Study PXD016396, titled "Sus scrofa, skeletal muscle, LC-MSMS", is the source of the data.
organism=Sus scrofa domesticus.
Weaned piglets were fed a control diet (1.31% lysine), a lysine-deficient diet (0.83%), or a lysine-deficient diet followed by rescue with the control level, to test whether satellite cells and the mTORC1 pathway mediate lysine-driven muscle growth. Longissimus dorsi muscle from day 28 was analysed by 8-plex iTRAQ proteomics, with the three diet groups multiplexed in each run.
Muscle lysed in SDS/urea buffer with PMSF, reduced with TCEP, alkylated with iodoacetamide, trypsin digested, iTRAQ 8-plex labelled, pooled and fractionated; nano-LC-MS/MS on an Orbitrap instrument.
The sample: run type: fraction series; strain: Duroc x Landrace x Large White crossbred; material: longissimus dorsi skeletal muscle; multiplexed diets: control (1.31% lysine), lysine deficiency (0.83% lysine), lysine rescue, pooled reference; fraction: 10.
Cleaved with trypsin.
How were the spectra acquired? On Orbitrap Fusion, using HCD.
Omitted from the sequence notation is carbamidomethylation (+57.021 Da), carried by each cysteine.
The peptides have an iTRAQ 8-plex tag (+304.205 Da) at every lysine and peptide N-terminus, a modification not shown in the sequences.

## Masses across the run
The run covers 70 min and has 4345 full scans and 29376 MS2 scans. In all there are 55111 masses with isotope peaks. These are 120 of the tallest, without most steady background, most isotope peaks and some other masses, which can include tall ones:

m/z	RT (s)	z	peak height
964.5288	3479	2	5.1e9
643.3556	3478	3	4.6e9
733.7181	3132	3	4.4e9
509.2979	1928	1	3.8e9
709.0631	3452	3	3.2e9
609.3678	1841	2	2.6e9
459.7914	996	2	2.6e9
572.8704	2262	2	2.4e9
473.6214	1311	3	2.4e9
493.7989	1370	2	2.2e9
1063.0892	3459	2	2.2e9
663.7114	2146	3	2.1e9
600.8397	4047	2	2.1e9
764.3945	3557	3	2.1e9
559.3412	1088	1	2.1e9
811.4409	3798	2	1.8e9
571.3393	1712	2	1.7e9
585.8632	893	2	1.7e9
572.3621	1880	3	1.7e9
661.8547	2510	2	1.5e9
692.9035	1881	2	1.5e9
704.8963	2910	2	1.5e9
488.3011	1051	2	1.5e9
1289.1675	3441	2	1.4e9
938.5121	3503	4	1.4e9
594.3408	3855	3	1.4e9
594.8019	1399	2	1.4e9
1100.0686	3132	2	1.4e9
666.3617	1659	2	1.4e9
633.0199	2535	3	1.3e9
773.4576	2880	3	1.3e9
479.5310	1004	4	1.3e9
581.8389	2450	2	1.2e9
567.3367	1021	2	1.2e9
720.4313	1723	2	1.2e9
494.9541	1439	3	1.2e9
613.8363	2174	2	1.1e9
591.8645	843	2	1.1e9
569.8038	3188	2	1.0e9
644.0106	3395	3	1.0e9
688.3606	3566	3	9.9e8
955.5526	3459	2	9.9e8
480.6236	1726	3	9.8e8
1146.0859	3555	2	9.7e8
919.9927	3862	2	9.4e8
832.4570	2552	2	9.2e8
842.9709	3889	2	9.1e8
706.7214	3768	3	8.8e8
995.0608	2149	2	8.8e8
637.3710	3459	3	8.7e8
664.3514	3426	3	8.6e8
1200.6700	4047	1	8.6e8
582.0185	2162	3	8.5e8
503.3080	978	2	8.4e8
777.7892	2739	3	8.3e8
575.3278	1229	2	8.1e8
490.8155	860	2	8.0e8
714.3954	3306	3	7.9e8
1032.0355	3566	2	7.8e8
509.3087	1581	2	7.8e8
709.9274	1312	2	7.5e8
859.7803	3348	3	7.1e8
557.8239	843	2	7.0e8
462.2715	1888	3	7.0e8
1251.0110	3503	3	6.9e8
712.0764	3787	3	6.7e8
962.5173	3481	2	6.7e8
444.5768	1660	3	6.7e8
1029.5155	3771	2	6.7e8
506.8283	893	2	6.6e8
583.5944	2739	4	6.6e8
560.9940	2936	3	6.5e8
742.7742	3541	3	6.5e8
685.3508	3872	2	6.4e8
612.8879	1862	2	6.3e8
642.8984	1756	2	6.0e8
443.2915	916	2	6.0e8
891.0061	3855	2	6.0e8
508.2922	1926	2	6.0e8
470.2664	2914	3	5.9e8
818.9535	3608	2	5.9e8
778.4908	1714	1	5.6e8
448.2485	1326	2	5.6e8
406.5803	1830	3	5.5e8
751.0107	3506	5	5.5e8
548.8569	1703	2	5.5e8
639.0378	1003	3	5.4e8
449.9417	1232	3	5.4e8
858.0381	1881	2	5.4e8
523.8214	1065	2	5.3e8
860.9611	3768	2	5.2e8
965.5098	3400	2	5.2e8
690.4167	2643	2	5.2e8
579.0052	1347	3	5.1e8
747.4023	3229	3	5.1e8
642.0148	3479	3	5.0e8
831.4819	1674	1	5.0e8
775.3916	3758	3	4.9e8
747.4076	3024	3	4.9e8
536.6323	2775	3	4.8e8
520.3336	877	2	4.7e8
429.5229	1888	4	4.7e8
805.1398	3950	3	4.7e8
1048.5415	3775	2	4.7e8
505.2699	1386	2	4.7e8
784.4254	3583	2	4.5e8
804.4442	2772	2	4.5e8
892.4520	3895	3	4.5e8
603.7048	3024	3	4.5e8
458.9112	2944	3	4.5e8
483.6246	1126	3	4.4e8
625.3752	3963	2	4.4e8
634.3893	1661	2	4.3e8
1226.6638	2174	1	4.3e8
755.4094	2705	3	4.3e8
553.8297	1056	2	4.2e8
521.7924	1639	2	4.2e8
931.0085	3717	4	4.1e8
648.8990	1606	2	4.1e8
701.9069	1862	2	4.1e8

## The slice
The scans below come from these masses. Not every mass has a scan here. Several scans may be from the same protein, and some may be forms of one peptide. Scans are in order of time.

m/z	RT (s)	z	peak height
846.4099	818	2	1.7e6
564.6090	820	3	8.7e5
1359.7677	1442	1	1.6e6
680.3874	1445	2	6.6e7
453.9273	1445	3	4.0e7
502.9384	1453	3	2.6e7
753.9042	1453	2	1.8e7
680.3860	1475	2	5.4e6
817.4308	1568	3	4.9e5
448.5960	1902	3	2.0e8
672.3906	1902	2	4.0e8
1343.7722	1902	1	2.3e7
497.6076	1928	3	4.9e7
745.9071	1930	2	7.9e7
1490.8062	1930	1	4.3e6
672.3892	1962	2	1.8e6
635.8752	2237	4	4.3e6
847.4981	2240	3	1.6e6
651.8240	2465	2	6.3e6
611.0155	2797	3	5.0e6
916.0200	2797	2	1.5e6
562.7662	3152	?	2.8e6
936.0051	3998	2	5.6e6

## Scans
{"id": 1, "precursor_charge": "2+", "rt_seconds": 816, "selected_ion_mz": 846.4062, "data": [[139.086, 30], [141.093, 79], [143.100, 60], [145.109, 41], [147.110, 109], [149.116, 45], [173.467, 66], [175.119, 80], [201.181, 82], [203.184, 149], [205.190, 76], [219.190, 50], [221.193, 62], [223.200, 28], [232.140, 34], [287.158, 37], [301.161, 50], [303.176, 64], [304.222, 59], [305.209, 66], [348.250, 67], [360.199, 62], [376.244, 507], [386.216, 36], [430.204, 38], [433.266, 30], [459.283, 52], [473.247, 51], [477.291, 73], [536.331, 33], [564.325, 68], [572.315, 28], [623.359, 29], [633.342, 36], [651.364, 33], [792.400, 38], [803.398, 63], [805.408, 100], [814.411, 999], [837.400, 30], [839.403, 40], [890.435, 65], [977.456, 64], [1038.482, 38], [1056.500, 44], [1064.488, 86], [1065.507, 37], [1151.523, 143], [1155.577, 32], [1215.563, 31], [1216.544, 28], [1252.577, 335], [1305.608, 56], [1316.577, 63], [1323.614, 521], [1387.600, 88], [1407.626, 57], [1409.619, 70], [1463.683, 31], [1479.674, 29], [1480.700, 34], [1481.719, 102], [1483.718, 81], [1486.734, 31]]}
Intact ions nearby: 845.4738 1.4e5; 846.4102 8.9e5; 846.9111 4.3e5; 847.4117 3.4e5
What it could be: {"ATSSSSGSSVSM[Oxidation]AGR": 0.99}
Fragment ions: {"814.411": "precursor-CH4SO(2+)", "376.244": "b1", "1252.577": "y14-CH4SO", "1151.523": "y13-CH4SO", "1064.488": "y12-CH4SO", "175.119": "y1", "477.291": "b2", "564.325": "b3", "348.250": "a1", "305.209": "intact tag", "890.435": "y10-CH4SO", "303.176": "y3", "977.456": "y11-CH4SO", "803.398": "y9-CH4SO", "1316.577": "y14", "459.283": "b2-H2O", "473.247": "y5-CH4SO", "1056.500": "b9", "1038.482": "b9-H2O", "386.216": "y4-CH4SO", "633.342": "b4-H2O", "232.140": "y2", "536.331": "a3", "651.364": "b4", "1155.577": "b10", "837.400": "precursor-H2O(2+)", "572.315": "y6-CH4SO"}

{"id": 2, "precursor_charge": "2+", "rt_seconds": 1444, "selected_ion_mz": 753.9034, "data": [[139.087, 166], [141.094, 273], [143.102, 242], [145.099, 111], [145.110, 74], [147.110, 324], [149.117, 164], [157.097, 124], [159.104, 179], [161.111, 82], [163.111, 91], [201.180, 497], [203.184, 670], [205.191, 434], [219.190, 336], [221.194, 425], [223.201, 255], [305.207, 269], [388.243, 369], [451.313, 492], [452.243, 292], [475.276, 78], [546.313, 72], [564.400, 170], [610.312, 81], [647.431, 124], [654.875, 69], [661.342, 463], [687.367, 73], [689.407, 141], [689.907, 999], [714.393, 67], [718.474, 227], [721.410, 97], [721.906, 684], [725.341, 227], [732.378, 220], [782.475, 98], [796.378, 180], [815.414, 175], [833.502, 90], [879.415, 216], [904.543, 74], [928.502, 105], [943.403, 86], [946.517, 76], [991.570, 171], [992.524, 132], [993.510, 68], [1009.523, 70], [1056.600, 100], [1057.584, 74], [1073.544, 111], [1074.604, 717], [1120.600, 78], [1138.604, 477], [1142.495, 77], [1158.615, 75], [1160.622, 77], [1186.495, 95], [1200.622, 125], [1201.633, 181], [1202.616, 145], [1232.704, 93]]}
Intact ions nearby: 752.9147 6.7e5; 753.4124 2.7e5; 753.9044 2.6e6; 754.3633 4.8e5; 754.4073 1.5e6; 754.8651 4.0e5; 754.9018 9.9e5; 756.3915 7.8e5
What it could be: {"M[Oxidation]SADAM[Oxidation]LK": 0.90}
Fragment ions: {"721.906": "precursor-CH4SO(2+)", "451.313": "y1", "661.342": "b4-CH4SO", "452.243": "b1", "725.341": "b4", "718.474": "y4-CH4SO", "732.378": "b5-CH4SO", "879.415": "b6-CH4SO", "796.378": "b5", "991.570": "y7-CH4SO", "564.400": "y2", "647.431": "y3-CH4SO", "782.475": "y4", "833.502": "y5-CH4SO", "943.403": "b6", "610.312": "b3", "475.276": "b2-CH4SO", "546.313": "b3-CH4SO"}

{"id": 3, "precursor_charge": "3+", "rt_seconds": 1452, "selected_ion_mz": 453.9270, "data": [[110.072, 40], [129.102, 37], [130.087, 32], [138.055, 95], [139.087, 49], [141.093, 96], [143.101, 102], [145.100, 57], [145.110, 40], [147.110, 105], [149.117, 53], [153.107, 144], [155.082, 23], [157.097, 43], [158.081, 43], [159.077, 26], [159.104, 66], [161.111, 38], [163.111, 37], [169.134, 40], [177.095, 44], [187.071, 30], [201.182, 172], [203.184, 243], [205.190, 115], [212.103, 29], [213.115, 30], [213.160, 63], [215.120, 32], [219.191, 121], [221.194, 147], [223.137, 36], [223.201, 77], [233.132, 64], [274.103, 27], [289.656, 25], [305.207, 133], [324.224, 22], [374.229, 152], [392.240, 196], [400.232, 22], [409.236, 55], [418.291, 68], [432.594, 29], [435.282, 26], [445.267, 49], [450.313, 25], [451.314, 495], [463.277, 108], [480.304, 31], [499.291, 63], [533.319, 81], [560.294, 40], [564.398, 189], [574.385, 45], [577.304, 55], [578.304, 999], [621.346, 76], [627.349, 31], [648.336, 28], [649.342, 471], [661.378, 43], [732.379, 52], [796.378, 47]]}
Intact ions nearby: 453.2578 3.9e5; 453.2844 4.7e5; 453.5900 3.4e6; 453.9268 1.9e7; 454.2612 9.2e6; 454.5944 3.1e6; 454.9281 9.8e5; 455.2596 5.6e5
Relative to scan 2, the neutral mass is about 147.03 Da lighter. Shared peaks include that scan's y1 and y2. Shifted by that mass: that scan's b3 to 463.277 (b2 here), b4 to 578.304 (b3 here), b5 to 649.342 (b4 here), b6 to 796.378 (b5 here).
What it could be: {"SADAM[Oxidation]LK": 0.99}
Fragment ions: {"578.304": "b3", "451.314": "y1", "649.342": "b4", "392.240": "b1", "564.398": "y2", "305.207": "intact tag", "463.277": "b2", "621.346": "a4", "732.379": "b5-CH4SO", "445.267": "b2-H2O", "796.378": "b5", "560.294": "b3-H2O", "187.071": "AD internal", "432.594": "precursor-CH4SO(3+)", "435.282": "a2", "159.077": "AD-CO internal"}

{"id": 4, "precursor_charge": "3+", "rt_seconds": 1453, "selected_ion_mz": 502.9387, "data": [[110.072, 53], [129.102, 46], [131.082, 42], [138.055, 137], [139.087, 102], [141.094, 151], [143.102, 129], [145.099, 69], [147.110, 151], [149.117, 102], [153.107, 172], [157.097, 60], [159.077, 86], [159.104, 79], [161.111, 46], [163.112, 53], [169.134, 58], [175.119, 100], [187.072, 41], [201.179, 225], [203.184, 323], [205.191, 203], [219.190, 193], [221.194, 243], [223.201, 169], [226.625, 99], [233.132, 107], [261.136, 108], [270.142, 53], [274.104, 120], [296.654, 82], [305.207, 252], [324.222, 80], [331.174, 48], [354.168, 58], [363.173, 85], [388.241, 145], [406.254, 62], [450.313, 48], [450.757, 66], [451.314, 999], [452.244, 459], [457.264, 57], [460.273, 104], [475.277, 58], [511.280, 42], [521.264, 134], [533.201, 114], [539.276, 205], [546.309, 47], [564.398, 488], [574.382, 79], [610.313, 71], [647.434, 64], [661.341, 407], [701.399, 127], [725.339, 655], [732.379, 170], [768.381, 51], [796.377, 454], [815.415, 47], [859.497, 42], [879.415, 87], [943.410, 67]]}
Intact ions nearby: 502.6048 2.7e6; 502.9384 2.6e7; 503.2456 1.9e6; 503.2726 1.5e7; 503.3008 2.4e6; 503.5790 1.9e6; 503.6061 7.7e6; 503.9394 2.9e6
The same neutral mass as scan 2, in a different charge state and at about the same time. Recurring here: that scan's b1, b3, b4, b5, b6, y1 and y2.
What it could be: {"M[Oxidation]SADAM[Oxidation]LK": 0.99}
Fragment ions: {"451.314": "y1", "725.339": "b4", "564.398": "y2", "452.244": "b1", "796.377": "b5", "661.341": "b4-CH4SO", "539.276": "b2", "732.379": "b5-CH4SO", "521.264": "b2-H2O", "274.104": "SAD internal", "879.415": "b6-CH4SO", "610.313": "b3", "943.410": "b6", "647.434": "y3-CH4SO", "475.277": "b2-CH4SO", "768.381": "a5", "511.280": "a2"}

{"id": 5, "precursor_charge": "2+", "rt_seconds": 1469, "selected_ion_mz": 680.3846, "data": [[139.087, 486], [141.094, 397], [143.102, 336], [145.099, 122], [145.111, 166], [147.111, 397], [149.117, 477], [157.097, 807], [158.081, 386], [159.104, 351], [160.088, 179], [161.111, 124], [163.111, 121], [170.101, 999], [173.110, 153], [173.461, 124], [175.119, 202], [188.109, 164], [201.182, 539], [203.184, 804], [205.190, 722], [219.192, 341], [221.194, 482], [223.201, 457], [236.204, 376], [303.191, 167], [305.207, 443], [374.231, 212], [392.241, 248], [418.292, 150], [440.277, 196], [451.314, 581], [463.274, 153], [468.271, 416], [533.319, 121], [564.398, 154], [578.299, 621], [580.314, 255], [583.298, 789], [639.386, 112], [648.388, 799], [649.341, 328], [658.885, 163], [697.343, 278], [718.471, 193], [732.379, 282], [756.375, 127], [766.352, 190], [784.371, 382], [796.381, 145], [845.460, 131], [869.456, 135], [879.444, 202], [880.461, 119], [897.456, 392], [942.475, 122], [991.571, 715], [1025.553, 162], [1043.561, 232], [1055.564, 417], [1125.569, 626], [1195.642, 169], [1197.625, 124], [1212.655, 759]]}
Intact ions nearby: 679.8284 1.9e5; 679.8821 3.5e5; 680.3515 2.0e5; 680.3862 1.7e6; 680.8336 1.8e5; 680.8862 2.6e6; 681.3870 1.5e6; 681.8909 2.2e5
Same neutral mass as scan 3, at another charge and at about the same time. Shared peaks include scan 3's b1, b2, b3, b4, b5, y1 and y2.
What it could be: {"SADAM[Oxidation]LK": 0.90}
Fragment ions: {"648.388": "precursor-CH4SO(2+)", "578.299": "b3", "451.314": "y1", "649.341": "b4", "732.379": "b5-CH4SO", "392.241": "b1", "718.471": "y4-CH4SO", "564.398": "y2", "463.274": "b2", "796.381": "b5", "845.460": "b6-CH4SO", "880.461": "y5-NH3"}

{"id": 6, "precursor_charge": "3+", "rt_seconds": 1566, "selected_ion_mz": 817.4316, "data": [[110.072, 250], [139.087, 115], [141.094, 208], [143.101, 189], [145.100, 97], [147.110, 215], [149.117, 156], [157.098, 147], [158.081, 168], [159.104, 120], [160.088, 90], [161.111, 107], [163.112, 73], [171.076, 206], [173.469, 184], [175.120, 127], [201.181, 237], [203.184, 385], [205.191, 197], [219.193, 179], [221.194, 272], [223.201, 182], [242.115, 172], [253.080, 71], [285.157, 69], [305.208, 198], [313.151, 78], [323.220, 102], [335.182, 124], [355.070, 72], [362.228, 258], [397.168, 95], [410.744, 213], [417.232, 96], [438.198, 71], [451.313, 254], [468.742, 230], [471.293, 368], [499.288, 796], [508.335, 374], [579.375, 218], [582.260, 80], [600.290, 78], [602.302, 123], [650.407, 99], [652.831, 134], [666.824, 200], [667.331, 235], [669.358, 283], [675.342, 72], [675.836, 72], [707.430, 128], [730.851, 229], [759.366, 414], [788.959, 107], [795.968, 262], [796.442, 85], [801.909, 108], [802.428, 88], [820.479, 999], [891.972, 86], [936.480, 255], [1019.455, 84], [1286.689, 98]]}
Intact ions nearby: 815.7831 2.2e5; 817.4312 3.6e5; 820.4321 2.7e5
What it could be: {"GHP[Oxidation]GPP[Oxidation]GPP[Oxidation]GEQGLP[Oxidation]GAAGK": 0.65}
Fragment ions: {"820.479": "y6", "499.288": "b2", "759.366": "b13(2+)", "508.335": "y2", "471.293": "a2", "669.358": "b4", "362.228": "b1", "936.480": "b7", "451.313": "y1", "110.072": "Imm-H", "667.331": "b11(2+) iso1", "468.742": "b7(2+)", "730.851": "b12(2+)", "579.375": "y3", "410.744": "y6(2+)", "171.076": "P[Oxidation]G internal", "666.824": "b11(2+)", "707.430": "y5", "335.182": "b4(2+)", "602.302": "b10(2+)", "650.407": "y4", "1286.689": "y11-H2O", "397.168": "PP[Oxidation]GE internal", "438.198": "P[Oxidation]GPP[Oxidation]G internal"}

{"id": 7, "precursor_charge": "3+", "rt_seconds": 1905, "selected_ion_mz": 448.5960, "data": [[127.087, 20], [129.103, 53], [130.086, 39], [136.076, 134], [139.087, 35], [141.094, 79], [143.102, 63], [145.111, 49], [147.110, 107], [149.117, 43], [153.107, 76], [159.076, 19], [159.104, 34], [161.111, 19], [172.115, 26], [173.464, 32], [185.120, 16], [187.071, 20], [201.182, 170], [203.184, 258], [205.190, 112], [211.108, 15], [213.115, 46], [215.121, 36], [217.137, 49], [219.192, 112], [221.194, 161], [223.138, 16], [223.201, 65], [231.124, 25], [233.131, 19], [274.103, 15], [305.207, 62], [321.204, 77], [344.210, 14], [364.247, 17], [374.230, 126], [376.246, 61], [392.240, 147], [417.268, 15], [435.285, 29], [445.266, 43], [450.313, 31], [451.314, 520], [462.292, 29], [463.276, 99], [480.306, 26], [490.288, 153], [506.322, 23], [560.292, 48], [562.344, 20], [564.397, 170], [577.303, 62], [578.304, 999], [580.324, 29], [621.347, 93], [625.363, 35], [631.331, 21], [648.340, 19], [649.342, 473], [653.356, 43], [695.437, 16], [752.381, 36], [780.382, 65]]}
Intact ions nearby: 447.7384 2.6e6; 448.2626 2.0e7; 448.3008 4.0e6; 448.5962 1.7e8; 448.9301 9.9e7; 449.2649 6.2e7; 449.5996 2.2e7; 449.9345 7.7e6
Against scan 5, this peptide measures about 15.99 Da lighter. The peaks in common include scan 5's b1, b2, b3, b4, y1 and y2. Shifted by that mass: scan 5's b5 to 780.382.
What it could be: {"SADAMLK": 0.99}
Fragment ions: {"578.304": "b3", "451.314": "y1", "649.342": "b4", "564.397": "y2", "392.240": "b1", "463.276": "b2", "621.347": "a4", "780.382": "b5", "560.292": "b3-H2O", "445.266": "b2-H2O", "752.381": "a5", "435.285": "a2", "631.331": "b4-H2O", "187.071": "AD internal", "159.076": "AD-CO internal", "364.247": "a1", "695.437": "y3"}

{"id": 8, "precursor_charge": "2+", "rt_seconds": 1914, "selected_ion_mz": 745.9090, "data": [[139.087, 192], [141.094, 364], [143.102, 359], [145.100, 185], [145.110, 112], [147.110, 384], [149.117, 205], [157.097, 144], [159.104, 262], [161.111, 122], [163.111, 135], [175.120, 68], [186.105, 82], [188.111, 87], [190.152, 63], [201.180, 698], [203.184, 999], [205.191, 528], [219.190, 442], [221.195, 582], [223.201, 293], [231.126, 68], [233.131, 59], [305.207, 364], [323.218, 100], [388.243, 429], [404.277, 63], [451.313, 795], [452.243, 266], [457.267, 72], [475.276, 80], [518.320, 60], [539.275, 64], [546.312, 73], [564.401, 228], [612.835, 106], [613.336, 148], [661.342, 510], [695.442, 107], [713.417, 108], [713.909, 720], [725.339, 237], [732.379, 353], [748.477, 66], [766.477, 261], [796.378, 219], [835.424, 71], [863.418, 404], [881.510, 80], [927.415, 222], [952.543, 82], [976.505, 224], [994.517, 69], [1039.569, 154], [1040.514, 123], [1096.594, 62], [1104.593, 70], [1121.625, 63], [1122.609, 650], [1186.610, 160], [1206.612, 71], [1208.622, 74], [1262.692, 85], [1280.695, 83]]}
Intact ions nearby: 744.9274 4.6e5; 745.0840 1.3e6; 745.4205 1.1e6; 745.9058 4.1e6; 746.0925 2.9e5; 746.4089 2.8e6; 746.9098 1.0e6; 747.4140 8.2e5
Relative to scan 2, the neutral mass is about 15.99 Da lighter. The peaks in common include that scan's b1, b4, b5, y1 and y2. Moved by the same mass: scan 2's b6 to 927.415, y4 to 766.477.
What it could be: {"M[Oxidation]SADAMLK": 0.99}
Fragment ions: {"451.313": "y1", "713.909": "precursor-CH4SO(2+)", "661.342": "b4-CH4SO", "863.418": "b6-CH4SO", "732.379": "b5-CH4SO", "452.243": "b1", "766.477": "y4", "725.339": "b4", "564.401": "y2", "976.505": "b7-CH4SO", "927.415": "b6", "796.378": "b5", "1039.569": "y7", "1040.514": "b7", "695.442": "y3", "952.543": "y6", "475.276": "b2-CH4SO", "881.510": "y5", "539.275": "b2"}

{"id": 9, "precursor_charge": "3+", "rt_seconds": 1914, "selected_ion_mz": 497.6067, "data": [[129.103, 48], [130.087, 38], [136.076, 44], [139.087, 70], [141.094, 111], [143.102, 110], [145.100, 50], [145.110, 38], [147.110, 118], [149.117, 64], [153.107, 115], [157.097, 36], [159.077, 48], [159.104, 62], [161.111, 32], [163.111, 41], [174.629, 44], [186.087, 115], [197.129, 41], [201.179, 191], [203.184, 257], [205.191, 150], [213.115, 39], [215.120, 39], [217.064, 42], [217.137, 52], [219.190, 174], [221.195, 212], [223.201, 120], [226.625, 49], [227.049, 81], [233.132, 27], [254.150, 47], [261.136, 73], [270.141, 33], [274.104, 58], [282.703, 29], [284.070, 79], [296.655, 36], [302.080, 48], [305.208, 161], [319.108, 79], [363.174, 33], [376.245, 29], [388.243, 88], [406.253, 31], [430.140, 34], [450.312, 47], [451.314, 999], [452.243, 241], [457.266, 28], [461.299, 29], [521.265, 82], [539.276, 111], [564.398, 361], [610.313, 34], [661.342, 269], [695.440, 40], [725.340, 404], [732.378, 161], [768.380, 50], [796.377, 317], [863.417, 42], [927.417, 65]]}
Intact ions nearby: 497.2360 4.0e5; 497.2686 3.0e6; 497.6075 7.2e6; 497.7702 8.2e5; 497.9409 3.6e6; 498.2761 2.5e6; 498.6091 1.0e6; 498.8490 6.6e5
Same neutral mass as scan 8, at another charge and at about the same time. Recurring here: that scan's b1, b2, b4, b5, b6, y1, y2 and y3.
What it could be: {"M[Oxidation]SADAMLK": 0.99}
Fragment ions: {"451.314": "y1", "725.340": "b4", "564.398": "y2", "796.377": "b5", "661.342": "b4-CH4SO", "452.243": "b1", "305.208": "intact tag", "732.378": "b5-CH4SO", "539.276": "b2", "521.265": "b2-H2O", "927.417": "b6", "274.104": "SAD internal", "768.380": "a5", "863.417": "b6-CH4SO", "695.440": "y3", "610.313": "b3", "282.703": "y2(2+)"}

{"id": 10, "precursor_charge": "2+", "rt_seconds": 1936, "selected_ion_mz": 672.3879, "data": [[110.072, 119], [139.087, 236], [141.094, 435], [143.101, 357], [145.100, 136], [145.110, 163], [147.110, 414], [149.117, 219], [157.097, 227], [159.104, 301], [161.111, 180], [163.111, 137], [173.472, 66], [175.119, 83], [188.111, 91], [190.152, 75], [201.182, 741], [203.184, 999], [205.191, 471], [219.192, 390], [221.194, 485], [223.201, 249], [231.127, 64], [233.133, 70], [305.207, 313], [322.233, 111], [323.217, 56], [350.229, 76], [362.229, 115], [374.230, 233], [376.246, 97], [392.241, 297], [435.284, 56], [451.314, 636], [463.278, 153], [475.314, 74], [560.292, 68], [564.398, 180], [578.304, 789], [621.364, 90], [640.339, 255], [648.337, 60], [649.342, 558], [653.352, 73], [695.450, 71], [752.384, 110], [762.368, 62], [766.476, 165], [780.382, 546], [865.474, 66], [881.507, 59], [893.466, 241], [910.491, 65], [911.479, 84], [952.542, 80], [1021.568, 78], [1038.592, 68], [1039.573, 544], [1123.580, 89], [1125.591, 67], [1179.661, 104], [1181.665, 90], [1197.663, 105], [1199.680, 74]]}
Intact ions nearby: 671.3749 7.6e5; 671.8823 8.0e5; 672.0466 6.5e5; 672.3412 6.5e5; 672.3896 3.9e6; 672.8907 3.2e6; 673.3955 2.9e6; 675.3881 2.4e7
The same neutral mass as scan 7, in a different charge state. Recurring here: scan 7's b1, b2, b3, b4, b5, y1 and y2.
What it could be: {"SADAMLK": 0.99}
Fragment ions: {"578.304": "b3", "451.314": "y1", "649.342": "b4", "780.382": "b5", "392.241": "b1", "893.466": "b6", "564.398": "y2", "766.476": "y4", "463.278": "b2", "752.384": "a5", "952.542": "y6", "560.292": "b3-H2O", "865.474": "a6", "762.368": "b5-H2O", "881.507": "y5", "435.284": "a2"}

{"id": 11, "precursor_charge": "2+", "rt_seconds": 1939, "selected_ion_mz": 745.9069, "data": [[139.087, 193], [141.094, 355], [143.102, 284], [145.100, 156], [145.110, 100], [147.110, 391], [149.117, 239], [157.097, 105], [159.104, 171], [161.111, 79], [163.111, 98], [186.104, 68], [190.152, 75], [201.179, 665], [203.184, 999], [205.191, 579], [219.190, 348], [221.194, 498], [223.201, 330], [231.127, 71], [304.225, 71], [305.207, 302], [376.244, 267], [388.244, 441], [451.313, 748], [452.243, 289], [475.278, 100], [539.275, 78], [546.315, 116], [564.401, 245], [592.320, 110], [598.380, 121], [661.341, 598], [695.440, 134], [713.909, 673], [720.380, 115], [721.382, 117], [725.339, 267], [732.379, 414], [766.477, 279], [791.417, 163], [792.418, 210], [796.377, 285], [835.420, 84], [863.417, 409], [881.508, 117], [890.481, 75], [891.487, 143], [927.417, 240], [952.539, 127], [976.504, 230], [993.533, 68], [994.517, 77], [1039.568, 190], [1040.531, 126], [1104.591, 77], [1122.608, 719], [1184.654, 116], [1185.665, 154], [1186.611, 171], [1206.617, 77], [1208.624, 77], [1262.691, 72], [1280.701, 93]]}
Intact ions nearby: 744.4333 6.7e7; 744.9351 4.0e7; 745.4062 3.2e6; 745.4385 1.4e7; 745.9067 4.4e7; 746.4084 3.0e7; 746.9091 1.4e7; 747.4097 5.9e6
Same neutral mass as scan 9, at another charge and at about the same time. Recurring here: scan 9's b1, b2, b4, b5, b6, y1, y2 and y3.
What it could be: {"M[Oxidation]SADAMLK": 0.99}
Fragment ions: {"451.313": "y1", "713.909": "precursor-CH4SO(2+)", "661.341": "b4-CH4SO", "732.379": "b5-CH4SO", "863.417": "b6-CH4SO", "452.243": "b1", "796.377": "b5", "766.477": "y4", "725.339": "b4", "564.401": "y2", "927.417": "b6", "976.504": "b7-CH4SO", "1039.568": "y7", "695.440": "y3", "952.539": "y6", "881.508": "y5", "546.315": "b3-CH4SO", "475.278": "b2-CH4SO", "539.275": "b2"}
Apparently also in the isolation window: ASEQAVFK, charge 2, m/z 744.43; its peaks: b3 592.320, y2 598.380, b4 720.380, b5 791.417, b6 890.481

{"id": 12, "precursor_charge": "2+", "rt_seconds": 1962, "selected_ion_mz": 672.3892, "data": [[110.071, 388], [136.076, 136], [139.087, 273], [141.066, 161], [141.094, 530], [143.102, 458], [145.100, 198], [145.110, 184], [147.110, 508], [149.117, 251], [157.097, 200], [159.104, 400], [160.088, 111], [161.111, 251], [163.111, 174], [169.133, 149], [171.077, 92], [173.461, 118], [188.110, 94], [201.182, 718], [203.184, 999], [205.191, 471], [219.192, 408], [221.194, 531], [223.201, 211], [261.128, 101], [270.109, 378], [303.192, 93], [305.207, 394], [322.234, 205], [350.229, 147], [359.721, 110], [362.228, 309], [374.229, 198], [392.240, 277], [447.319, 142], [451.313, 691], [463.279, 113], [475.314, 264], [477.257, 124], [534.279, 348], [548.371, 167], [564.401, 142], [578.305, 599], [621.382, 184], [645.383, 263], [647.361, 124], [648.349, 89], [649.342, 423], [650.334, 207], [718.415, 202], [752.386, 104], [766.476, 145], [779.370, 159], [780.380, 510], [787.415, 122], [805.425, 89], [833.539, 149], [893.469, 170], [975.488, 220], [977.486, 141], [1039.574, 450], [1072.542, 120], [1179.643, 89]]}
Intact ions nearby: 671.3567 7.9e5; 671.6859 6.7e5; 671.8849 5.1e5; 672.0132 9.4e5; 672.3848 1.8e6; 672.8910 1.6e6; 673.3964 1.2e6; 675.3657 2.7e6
Same neutral mass as scan 7, in a different charge state. The peaks in common include scan 7's b1, b2, b3, b4, b5, y1 and y2.
What it could be: {"SADAMLK": 0.99}
Fragment ions: {"451.313": "y1", "578.305": "b3", "780.380": "b5", "649.342": "b4", "392.240": "b1", "893.469": "b6", "766.476": "y4", "564.401": "y2", "463.279": "b2", "752.386": "a5"}

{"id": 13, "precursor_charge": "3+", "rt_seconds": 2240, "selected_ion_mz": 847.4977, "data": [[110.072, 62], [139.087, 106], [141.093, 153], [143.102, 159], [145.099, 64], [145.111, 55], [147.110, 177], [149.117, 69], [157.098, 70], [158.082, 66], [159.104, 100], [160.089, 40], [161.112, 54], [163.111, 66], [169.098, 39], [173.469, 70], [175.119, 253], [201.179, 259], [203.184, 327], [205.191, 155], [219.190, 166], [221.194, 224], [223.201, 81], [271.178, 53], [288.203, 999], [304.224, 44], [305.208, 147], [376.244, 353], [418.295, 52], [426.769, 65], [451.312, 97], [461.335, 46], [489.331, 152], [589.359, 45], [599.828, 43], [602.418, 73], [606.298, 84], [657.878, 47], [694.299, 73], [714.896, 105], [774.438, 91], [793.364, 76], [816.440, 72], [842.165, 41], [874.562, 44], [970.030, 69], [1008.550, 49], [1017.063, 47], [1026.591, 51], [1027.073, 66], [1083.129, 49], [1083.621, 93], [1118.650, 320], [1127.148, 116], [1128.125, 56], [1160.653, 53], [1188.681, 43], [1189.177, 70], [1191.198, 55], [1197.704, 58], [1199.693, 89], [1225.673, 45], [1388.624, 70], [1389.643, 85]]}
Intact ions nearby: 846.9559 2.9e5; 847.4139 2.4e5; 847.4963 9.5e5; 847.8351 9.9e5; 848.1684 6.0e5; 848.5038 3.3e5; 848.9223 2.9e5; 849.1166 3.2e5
What it could be: {"ALLGSKHKVCMDLR": 0.99}
Fragment ions: {"288.203": "y2", "376.244": "b1", "1118.650": "b12-NH3(2+)", "175.119": "y1", "489.331": "b2", "1127.148": "b12(2+)", "793.364": "y6", "694.299": "y5", "602.418": "b3", "970.030": "y11(2+)", "110.072": "Imm-H", "271.178": "y2-NH3", "1026.591": "y12(2+)", "1083.129": "y13(2+)", "461.335": "a2", "1225.673": "y7", "874.562": "b8(2+)"}

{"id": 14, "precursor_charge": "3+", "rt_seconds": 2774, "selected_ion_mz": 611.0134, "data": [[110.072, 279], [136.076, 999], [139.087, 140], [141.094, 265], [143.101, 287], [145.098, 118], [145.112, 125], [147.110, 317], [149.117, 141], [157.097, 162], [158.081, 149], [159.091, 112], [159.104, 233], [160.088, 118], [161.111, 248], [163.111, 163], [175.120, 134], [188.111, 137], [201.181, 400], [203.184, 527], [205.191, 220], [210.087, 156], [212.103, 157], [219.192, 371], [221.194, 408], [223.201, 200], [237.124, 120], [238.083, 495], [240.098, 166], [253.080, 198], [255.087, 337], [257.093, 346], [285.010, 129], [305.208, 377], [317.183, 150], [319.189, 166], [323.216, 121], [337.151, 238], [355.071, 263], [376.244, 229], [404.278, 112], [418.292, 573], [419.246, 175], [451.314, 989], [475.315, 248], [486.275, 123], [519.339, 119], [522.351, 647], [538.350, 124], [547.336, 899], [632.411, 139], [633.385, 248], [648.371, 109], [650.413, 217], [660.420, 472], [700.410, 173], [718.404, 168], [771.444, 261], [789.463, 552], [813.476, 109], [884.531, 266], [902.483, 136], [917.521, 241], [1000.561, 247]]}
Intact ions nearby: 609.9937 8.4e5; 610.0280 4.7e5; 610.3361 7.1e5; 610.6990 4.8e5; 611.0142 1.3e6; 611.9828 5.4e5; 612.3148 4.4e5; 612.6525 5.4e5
What it could be: {"LELEQTYQAK": 0.99}
Fragment ions: {"136.076": "Imm-Y", "451.314": "y1", "547.336": "b2", "522.351": "y2", "418.292": "b1", "789.463": "b4", "660.420": "b3", "771.444": "b4-H2O", "633.385": "y3-NH3", "1000.561": "b6-H2O", "917.521": "b5", "650.413": "y3", "519.339": "a2", "813.476": "y4"}

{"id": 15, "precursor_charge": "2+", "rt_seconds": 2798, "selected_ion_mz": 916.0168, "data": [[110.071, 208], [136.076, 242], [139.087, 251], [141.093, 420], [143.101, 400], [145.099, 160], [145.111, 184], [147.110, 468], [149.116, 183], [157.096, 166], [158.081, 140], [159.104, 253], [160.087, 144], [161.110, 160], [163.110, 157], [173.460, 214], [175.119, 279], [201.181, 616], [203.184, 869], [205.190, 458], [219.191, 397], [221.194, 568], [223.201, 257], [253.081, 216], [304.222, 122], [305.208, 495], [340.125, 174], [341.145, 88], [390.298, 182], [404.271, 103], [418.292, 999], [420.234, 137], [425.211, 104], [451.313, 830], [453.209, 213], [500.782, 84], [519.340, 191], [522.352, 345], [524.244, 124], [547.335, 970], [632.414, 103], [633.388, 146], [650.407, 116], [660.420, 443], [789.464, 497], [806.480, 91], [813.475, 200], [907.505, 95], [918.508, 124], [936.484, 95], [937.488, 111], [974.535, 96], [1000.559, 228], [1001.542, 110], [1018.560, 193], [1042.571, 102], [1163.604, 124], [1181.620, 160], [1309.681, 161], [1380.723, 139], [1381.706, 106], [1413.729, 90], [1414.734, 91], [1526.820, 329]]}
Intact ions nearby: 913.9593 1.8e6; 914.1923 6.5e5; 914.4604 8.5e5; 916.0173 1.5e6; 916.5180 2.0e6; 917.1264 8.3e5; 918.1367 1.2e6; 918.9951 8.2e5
Same neutral mass as scan 14, in a different charge state and at about the same time. The peaks in common include that scan's b1, b2, b3, b4, y1, y2, y3 and y4.
What it could be: {"LELEQTYQAK": 0.99}
Fragment ions: {"418.292": "b1", "547.335": "b2", "451.313": "y1", "789.464": "b4", "305.208": "intact tag", "660.420": "b3", "522.352": "y2", "136.076": "Imm-Y", "1000.559": "b6-H2O", "813.475": "y4", "1018.560": "b6", "519.340": "a2", "390.298": "a1", "1309.681": "b8", "1181.620": "b7", "633.388": "y3-NH3", "1380.723": "b9", "1163.604": "b7-H2O", "650.407": "y3", "1001.542": "b6-NH3", "632.414": "a3", "1042.571": "y6", "907.505": "precursor-NH3(2+)", "1414.734": "y9 iso1", "1413.729": "y9"}

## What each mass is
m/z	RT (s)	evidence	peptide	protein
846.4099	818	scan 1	ATSSSSGSSVSM[Oxidation]AGR	Lamin-B2 (A0A8D1BXB3)
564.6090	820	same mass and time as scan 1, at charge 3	ATSSSSGSSVSM[Oxidation]AGR	Lamin-B2 (A0A8D1BXB3)
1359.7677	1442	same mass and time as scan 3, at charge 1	SADAM[Oxidation]LK	TNNI2
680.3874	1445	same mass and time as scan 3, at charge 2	SADAM[Oxidation]LK	TNNI2
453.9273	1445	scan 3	SADAM[Oxidation]LK	TNNI2
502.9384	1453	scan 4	M[Oxidation]SADAM[Oxidation]LK	TNNI2
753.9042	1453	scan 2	M[Oxidation]SADAM[Oxidation]LK	TNNI2
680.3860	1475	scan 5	SADAM[Oxidation]LK	TNNI2
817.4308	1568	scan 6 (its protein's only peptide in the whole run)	GHP[Oxidation]GPP[Oxidation]GPP[Oxidation]GEQGLP[Oxidation]GAAGK (uncertain)	COL11A1, if the peptide is right (rests on one peptide)
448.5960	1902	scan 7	SADAMLK	TNNI2
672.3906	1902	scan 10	SADAMLK	TNNI2
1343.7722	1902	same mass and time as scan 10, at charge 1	SADAMLK	TNNI2
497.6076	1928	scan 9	M[Oxidation]SADAMLK	TNNI2
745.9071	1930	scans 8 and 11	M[Oxidation]SADAMLK	TNNI2
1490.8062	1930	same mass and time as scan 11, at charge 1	M[Oxidation]SADAMLK	TNNI2
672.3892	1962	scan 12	SADAMLK	TNNI2
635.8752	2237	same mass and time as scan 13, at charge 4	ALLGSKHKVCMDLR	TNNI2
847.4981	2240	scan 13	ALLGSKHKVCMDLR	TNNI2
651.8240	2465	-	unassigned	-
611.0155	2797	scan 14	LELEQTYQAK	Lamin-B2 (A0A8D1BXB3)
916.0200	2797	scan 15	LELEQTYQAK	Lamin-B2 (A0A8D1BXB3)
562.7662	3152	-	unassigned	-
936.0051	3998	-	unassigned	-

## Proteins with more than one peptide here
- Scans 1, 14 and 15: 2 peptides of Lamin-B2 (A0A8D1BXB3). These scans cover residues 282-291 and 423-437 of its 742 residues.
- Scans 2, 3, 4, 5, 7, 8, 9, 10, 11, 12 and 13: 3 peptides of Troponin I, cardiac muscle (TNNI2, Q4JH15). These scans cover residues 117-138 of its 182 residues.